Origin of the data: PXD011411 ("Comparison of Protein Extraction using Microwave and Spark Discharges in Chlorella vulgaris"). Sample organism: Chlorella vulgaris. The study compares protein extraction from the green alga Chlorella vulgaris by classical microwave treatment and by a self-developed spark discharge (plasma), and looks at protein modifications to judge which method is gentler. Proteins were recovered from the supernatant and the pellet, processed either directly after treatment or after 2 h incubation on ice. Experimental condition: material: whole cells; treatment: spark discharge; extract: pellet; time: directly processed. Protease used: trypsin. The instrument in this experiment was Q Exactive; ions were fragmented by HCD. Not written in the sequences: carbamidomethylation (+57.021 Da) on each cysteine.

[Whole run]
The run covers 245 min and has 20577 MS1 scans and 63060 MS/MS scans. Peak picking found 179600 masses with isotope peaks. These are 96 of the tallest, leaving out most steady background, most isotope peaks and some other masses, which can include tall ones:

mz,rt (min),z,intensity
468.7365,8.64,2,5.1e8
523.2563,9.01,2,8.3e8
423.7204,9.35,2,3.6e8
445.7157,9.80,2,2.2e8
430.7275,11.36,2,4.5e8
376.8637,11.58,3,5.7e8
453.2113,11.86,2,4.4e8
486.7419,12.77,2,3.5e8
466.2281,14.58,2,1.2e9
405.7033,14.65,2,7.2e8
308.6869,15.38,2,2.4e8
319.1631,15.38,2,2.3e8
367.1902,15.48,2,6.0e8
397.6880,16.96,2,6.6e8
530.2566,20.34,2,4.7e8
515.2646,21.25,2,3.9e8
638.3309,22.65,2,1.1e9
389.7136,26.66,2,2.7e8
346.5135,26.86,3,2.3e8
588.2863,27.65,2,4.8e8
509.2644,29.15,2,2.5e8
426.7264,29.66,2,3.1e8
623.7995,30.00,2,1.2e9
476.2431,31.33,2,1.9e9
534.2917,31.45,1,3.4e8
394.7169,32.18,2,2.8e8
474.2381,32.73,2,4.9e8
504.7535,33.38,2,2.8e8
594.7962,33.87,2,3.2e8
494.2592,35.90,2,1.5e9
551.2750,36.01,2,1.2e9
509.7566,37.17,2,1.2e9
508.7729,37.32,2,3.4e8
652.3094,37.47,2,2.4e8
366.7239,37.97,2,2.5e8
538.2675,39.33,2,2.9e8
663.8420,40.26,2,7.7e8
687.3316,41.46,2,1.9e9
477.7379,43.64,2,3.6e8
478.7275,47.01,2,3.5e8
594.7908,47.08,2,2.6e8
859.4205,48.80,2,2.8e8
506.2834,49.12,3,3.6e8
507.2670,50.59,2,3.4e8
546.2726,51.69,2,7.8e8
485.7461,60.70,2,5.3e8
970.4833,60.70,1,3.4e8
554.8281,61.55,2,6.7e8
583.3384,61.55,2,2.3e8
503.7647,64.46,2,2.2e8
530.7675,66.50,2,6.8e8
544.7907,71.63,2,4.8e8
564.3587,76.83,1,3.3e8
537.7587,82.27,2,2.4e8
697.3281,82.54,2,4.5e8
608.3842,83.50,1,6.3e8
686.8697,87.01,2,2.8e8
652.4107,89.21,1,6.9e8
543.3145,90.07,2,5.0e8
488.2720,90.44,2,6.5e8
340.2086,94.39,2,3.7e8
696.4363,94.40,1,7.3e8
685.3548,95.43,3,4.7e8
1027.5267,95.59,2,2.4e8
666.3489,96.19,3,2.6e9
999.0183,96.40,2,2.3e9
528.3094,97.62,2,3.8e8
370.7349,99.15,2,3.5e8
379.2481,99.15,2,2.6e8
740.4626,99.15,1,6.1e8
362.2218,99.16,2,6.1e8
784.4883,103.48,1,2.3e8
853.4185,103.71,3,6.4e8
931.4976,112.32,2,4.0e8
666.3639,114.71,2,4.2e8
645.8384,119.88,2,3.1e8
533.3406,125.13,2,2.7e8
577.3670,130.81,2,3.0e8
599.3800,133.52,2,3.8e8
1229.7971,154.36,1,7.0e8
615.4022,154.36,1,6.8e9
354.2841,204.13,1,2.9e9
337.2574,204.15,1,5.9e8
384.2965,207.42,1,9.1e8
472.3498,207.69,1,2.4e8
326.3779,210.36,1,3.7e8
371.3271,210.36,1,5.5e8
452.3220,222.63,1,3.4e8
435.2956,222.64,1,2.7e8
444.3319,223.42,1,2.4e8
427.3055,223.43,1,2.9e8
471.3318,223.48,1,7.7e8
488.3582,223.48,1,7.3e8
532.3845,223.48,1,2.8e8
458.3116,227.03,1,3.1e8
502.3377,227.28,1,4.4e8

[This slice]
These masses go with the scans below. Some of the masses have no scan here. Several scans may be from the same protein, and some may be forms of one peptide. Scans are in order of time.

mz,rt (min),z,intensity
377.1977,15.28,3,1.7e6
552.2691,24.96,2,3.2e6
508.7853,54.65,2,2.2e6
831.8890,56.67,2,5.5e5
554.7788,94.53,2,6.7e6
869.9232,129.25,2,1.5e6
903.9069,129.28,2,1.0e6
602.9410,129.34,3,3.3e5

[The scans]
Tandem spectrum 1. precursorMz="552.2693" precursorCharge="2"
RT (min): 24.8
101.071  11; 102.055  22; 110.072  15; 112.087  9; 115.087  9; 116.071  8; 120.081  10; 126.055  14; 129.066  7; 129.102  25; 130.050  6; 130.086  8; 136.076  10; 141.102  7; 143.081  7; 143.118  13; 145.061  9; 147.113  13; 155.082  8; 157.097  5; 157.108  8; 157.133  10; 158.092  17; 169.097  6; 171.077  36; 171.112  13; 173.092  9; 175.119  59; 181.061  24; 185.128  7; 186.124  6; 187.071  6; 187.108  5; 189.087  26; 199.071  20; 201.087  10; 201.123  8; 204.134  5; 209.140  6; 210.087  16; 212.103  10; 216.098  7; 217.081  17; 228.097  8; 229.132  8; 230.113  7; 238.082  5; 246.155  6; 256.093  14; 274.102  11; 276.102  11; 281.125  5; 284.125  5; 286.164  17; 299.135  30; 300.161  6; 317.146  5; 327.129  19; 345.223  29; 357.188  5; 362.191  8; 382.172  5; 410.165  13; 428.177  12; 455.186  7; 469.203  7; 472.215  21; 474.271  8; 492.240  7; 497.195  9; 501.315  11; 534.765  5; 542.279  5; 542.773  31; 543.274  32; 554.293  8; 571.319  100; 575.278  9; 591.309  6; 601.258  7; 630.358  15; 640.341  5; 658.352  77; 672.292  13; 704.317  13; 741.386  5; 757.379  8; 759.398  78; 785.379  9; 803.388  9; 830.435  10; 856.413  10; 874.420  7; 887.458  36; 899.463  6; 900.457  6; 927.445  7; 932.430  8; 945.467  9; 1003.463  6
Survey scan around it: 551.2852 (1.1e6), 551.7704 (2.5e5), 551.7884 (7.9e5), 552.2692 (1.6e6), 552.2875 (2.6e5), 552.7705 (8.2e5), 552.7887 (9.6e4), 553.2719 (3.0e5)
Annotation: y1 (175.12) | y3 (345.22) | y4 (474.27) | y5 (571.32) | y5++ (286.16) | y6 (658.35) | y7 (759.40) | y8 (830.44) | y9 (887.46) | b2 (217.08) | b3 (274.10) | y1-H2O (157.11) | y1-NH3 (158.09) | y5-NH3 (554.29) | y6-H2O (640.34) | y7-H2O (741.39) | b2-H2O (199.07) | b3-H2O (256.09) | b4-H2O (327.13) | b5-H2O (428.18) | a1 (102.06) | a2 (189.09) | int GA-CO (101.07) | int GA (129.07) | int GL-CO (143.12) | int SG (145.06) | int AT-H2O (155.08) | int GL (171.11) | int AT (173.09) | int EG (187.07) | int GAT-H2O (212.10) | int SGA (216.10) | int GAT (230.11) | int PEG (284.13) | int SGAT (317.15) | R-NH3 immonium (112.09)
Top hit: ESGATSPEGLR, probability 99%
Probably co-isolated: RAEDEAIAAR (2+), giving y2 (246.16) | b3 (357.19) | b4 (472.22) | y5 (501.32) | b5 (601.26) | y6 (630.36) | b6 (672.29) | b7 (785.38) | b8 (856.41) | y8 (874.42) | y9 (945.47)

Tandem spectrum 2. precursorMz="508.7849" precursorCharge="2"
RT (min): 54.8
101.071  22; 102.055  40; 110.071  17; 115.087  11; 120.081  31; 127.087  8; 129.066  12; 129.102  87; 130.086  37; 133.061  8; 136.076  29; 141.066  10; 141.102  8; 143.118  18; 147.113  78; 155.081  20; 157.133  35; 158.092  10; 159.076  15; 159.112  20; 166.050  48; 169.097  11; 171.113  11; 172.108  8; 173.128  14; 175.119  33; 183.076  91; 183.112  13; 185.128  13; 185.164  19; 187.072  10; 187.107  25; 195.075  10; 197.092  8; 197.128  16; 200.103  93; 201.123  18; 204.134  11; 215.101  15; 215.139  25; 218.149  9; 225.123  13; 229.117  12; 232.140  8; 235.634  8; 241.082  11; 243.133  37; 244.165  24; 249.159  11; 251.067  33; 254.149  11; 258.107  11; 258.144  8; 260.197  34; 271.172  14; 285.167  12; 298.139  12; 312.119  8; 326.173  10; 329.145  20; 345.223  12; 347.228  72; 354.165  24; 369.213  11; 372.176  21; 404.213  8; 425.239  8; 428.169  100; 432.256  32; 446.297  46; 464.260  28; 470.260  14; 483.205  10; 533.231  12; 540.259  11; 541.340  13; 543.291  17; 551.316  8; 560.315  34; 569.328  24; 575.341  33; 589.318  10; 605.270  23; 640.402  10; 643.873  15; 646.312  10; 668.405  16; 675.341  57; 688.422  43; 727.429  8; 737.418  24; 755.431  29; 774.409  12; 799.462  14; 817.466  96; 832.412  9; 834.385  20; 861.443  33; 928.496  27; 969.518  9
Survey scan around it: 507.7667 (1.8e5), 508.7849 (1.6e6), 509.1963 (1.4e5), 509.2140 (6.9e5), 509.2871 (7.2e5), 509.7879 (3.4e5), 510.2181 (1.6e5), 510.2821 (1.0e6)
Annotation: y1 (147.11) | y2 (260.20) | y3 (347.23) | y4 (446.30) | y5 (575.34) | y6 (688.42) | y7 (817.47) | b2 (200.10) | b3 (329.15) | y1-H2O (129.10) | y1-NH3 (130.09) | y4-NH3++ (215.14) | y7-H2O (799.46) | y8-NH3 (928.50) | y8-H2O++ (464.26) | b2-NH3 (183.08) | b3-NH3 (312.12) | a2 (172.11) | int ELE-H2O (354.17) | int ELE (372.18) | Q immonium (101.07) | E immonium (102.06)
Top hit: AQELEVSLK, probability 99%

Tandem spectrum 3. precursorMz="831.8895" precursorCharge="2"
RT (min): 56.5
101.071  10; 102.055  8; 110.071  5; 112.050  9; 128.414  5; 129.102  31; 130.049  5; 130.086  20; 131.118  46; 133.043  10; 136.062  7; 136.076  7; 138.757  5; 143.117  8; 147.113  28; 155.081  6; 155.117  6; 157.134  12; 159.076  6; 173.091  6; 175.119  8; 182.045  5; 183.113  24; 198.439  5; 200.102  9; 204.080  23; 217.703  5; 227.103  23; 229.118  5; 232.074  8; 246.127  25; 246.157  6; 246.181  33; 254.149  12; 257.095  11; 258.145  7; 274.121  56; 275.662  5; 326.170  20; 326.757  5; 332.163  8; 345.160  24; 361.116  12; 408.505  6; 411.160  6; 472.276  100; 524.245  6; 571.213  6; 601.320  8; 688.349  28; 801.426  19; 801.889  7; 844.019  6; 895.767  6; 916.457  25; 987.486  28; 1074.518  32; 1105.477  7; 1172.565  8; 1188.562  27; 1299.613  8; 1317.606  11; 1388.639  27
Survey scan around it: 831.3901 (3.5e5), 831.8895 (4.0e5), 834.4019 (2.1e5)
Annotation: y1 (147.11) | y2 (246.18) | y4 (472.28) | y5 (601.32) | y6 (688.35) | y7 (801.43) | y8 (916.46) | y9 (987.49) | y10 (1074.52) | y11 (1188.56) | y12 (1317.61) | y13 (1388.64) | b2 (274.12) | b3 (345.16) | y1-H2O (129.10) | y1-NH3 (130.09) | y12-H2O (1299.61) | b5-NH3 (571.21) | a2 (246.13) | int SA (159.08) | int CA-CO (204.08) | int EP (227.10) | int DL (229.12) | int CA (232.07) | int PEV (326.17) | int CAE (361.12) | E immonium (102.06) | C(cam) immonium (133.04)
Top hit: LCAENSADLSEPEVK via the M+1 peak, probability 99%

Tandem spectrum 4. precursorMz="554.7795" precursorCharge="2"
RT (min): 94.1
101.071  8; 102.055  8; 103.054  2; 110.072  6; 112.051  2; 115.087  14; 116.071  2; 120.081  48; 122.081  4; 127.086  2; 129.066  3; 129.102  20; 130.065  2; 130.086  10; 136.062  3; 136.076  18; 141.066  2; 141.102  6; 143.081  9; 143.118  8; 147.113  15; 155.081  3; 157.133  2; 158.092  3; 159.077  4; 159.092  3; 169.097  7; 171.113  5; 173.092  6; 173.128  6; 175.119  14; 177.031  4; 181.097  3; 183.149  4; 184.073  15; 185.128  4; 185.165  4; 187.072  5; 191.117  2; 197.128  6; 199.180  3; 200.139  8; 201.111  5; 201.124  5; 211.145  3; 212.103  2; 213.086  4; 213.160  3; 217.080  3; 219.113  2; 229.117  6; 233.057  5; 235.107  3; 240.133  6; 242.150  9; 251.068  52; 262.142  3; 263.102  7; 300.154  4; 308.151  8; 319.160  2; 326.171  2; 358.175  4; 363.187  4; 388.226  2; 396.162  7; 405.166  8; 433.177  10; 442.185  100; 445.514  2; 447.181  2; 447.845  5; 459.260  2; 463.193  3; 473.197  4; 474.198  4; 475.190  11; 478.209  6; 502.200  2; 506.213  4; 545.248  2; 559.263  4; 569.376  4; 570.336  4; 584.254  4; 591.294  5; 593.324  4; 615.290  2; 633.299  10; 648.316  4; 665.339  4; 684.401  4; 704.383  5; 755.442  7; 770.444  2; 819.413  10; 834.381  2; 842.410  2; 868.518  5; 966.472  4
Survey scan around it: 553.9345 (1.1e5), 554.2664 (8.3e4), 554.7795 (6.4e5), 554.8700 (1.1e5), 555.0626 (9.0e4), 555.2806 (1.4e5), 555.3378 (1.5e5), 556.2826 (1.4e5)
Annotation: y1 (147.11) | y2 (262.14) | y3 (363.19) | y4 (478.21) | y5 (591.29) | y6 (704.38) | y7 (819.41) | y8 (966.47) | b2 (143.08) | y1-H2O (129.10) | y1-NH3 (130.09) | a2 (115.09) | F immonium (120.08)
Top hit: AAFDLLDTDK, probability 99%

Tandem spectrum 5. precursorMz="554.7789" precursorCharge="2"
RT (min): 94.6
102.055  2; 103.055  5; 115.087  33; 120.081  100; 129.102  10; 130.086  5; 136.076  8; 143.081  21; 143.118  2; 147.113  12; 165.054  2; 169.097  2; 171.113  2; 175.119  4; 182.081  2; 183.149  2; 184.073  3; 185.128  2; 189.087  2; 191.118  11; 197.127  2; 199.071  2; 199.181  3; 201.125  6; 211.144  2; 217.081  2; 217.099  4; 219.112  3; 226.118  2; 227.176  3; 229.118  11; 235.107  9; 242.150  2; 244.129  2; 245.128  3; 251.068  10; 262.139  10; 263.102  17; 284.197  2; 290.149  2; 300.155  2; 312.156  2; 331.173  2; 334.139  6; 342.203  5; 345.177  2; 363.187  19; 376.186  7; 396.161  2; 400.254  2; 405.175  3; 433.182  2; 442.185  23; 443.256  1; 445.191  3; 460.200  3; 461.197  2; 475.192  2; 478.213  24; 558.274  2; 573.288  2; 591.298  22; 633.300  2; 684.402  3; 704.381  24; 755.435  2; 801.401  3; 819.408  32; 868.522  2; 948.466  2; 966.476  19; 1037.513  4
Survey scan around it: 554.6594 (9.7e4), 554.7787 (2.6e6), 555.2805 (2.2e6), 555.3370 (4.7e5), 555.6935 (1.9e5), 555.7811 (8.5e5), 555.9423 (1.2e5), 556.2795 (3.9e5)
Same precursor as scan 4. Shared peaks include that scan's y1, y2, y3, y4, y5, y6, y7 and y8.
Annotation: y1 (147.11) | y2 (262.14) | y3 (363.19) | y4 (478.21) | y5 (591.30) | y6 (704.38) | y7 (819.41) | y8 (966.48) | y9 (1037.51) | b2 (143.08) | b3 (290.15) | b4 (405.18) | y1-H2O (129.10) | y1-NH3 (130.09) | y2-H2O (244.13) | y3-H2O (345.18) | y4-H2O (460.20) | y5-H2O (573.29) | y7-H2O (801.40) | y8-H2O (948.47) | a2 (115.09) | int DT-CO (189.09) | int AF-CO (191.12) | int DT-H2O (199.07) | int LL-CO (199.18) | int DT (217.08) | int AF (219.11) | int LL (227.18) | int DL (229.12) | int FD-CO (235.11) | int FD (263.10) | int AFD (334.14) | int DLL (342.20) | int FDL (376.19) | int LDTD (445.19) | F immonium (120.08)
Top hit: AAFDLLDTDK, probability 99%

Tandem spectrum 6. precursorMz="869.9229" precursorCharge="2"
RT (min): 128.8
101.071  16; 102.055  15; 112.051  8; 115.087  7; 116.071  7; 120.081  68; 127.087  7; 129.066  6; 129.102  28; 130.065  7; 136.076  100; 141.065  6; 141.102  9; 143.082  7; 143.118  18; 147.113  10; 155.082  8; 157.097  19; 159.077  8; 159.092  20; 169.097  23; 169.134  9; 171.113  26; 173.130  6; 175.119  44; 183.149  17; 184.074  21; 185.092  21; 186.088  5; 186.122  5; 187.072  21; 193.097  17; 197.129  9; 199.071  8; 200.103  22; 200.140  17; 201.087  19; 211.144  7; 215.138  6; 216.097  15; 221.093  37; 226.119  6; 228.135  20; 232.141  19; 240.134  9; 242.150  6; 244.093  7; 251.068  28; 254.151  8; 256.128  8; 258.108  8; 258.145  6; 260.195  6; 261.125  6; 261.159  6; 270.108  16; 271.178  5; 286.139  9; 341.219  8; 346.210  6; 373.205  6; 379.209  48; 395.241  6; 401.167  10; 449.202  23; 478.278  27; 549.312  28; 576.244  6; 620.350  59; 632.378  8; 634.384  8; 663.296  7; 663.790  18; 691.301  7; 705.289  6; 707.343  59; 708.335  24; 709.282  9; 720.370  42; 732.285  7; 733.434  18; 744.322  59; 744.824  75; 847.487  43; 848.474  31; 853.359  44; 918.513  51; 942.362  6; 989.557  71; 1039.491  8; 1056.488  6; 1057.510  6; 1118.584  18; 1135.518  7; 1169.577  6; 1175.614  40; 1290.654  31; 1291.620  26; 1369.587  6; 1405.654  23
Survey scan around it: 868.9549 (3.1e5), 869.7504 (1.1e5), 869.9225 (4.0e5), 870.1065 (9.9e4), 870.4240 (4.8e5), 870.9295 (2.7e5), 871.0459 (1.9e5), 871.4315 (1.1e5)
Annotation: y1 (175.12) | y2 (232.14) | y3 (379.21) | y4 (478.28) | y5 (549.31) | y6 (620.35) | y7 (733.43) | y8 (847.49) | y9 (918.51) | y10 (989.56) | y11 (1118.58) | y12 (1175.61) | y13 (1290.65) | y14 (1405.65) | b2 (221.09) | b4 (449.20) | b7-H2O (732.29) | a2 (193.10) | int AA-CO (115.09) | int AA (143.08) | int GL-CO (143.12) | int GE-CO (159.08) | int GL (171.11) | int AN (186.09) | int GE (187.07) | int NI-CO (200.14) | int EA (201.09) | int NI (228.14) | int AAV (242.15) | int GEA (258.11) | int GLD (286.14) | int GLDD (401.17) | E immonium (102.06) | F immonium (120.08) | Y immonium (136.08)
Top hit: YGLDDGEAANIAAVFGR, probability 99%

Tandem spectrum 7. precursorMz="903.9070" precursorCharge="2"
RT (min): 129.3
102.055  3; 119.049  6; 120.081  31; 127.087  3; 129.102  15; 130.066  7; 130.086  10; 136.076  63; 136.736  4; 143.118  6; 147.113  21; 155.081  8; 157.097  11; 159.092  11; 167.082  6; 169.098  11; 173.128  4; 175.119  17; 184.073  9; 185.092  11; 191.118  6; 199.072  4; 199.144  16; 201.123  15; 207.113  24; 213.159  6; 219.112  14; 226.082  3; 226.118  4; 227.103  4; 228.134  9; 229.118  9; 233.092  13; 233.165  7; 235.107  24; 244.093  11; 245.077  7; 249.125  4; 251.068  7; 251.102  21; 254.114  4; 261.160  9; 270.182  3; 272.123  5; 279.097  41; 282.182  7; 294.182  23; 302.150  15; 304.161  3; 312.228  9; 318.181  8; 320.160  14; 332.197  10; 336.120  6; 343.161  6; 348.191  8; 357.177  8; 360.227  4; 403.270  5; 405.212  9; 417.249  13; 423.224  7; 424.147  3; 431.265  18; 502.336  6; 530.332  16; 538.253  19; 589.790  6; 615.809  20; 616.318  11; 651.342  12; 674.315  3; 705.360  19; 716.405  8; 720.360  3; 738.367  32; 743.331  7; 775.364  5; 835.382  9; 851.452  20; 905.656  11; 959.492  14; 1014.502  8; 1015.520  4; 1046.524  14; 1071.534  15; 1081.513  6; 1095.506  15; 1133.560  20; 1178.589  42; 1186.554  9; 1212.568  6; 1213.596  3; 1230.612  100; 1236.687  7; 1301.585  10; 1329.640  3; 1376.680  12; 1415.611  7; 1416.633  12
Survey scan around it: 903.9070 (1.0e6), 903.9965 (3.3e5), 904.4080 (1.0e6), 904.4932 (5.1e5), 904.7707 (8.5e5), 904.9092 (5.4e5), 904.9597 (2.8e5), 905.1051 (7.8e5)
Annotation: y1 (147.11) | y2 (294.18) | y3 (423.22) | y4 (538.25) | y5 (651.34) | y6 (738.37) | y7 (851.45) | y8 (1014.50) | y9 (1071.53) | y10 (1186.55) | y11 (1301.59) | b2 (279.10) | y1-H2O (129.10) | y1-NH3 (130.09) | y3-H2O (405.21) | y6-H2O (720.36) | a2 (251.10) | int DGY (336.12) | int DLN (343.16) | E immonium (102.06) | F immonium (120.08) | Y immonium (136.08)
Top hit: YDLNDDGYLSLDEFK, probability 99%

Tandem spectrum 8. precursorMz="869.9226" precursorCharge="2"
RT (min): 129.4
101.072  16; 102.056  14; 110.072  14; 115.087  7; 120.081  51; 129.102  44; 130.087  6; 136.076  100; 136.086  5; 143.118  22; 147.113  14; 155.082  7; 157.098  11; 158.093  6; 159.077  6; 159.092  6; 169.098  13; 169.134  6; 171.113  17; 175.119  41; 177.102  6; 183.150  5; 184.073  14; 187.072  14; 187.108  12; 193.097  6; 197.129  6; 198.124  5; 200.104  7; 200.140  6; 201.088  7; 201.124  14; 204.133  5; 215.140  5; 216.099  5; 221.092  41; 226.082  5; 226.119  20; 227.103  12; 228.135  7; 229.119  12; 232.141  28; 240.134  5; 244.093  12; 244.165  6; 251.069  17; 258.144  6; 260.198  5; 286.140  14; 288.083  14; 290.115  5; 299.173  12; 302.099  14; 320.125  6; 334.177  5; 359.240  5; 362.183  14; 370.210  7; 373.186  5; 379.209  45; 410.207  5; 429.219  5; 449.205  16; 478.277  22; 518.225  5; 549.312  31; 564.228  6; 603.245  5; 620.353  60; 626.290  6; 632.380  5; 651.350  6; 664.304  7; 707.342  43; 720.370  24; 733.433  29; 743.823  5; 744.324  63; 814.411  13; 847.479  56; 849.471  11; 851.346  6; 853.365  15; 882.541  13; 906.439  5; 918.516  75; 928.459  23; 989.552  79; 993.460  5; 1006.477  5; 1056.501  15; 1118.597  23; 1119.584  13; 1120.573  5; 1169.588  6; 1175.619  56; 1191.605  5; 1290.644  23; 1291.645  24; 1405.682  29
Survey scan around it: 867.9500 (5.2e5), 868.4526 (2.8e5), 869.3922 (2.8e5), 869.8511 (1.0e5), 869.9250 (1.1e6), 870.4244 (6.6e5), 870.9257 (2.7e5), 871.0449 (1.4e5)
The same precursor as scan 6. Recurring here: that scan's y7, y8, y9, y10, y11, y12, y13 and y14.
Annotation: y1 (175.12) | y2 (232.14) | y3 (379.21) | y4 (478.28) | y5 (549.31) | y6 (620.35) | y7 (733.43) | y8 (847.48) | y9 (918.52) | y10 (989.55) | y11 (1118.60) | y12 (1175.62) | y13 (1290.64) | y14 (1405.68) | b2 (221.09) | b3 (334.18) | b4 (449.21) | b5 (564.23) | y1-NH3 (158.09) | y3-NH3 (362.18) | b6-H2O (603.25) | a2 (193.10) | int GL-CO (143.12) | int GE-CO (159.08) | int GL (171.11) | int GE (187.07) | int NI-CO (200.14) | int EA (201.09) | int LD-CO (201.12) | int NI (228.14) | int LD (229.12) | int GLD (286.14) | int DDG (288.08) | int ANI (299.17) | int DGE (302.10) | int AANI (370.21) | E immonium (102.06) | F immonium (120.08) | Y immonium (136.08) | y13 isotope (1291.65)
Top hit: YGLDDGEAANIAAVFGR, probability 99%

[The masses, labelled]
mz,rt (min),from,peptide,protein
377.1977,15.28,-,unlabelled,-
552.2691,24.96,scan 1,ESGATSPEGLR,EF-hand domain-containing protein (A0A9D4YVX7)
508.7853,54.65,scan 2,AQELEVSLK,EF-hand domain-containing protein (A0A9D4YVX7)
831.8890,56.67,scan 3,LCAENSADLSEPEVK via the M+1 peak,EF-hand domain-containing protein (A0A9D4YVX7)
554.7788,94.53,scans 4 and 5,AAFDLLDTDK,EF-hand domain-containing protein (A0A9D4YVX7)
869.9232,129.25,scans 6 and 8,YGLDDGEAANIAAVFGR,EF-hand domain-containing protein (A0A9D4YVX7)
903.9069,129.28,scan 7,YDLNDDGYLSLDEFK,EF-hand domain-containing protein (A0A9D4YVX7)
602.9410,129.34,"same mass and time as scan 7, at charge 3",YDLNDDGYLSLDEFK,EF-hand domain-containing protein (A0A9D4YVX7)

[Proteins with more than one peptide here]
- Scans 1, 2, 3, 4, 5, 6, 7 and 8: 6 peptides of EF-hand domain-containing protein (D9Q98_007493, A0A9D4YVX7). These scans cover residues 54-62, 80-90, 251-282 and 284-308 of its 334 residues.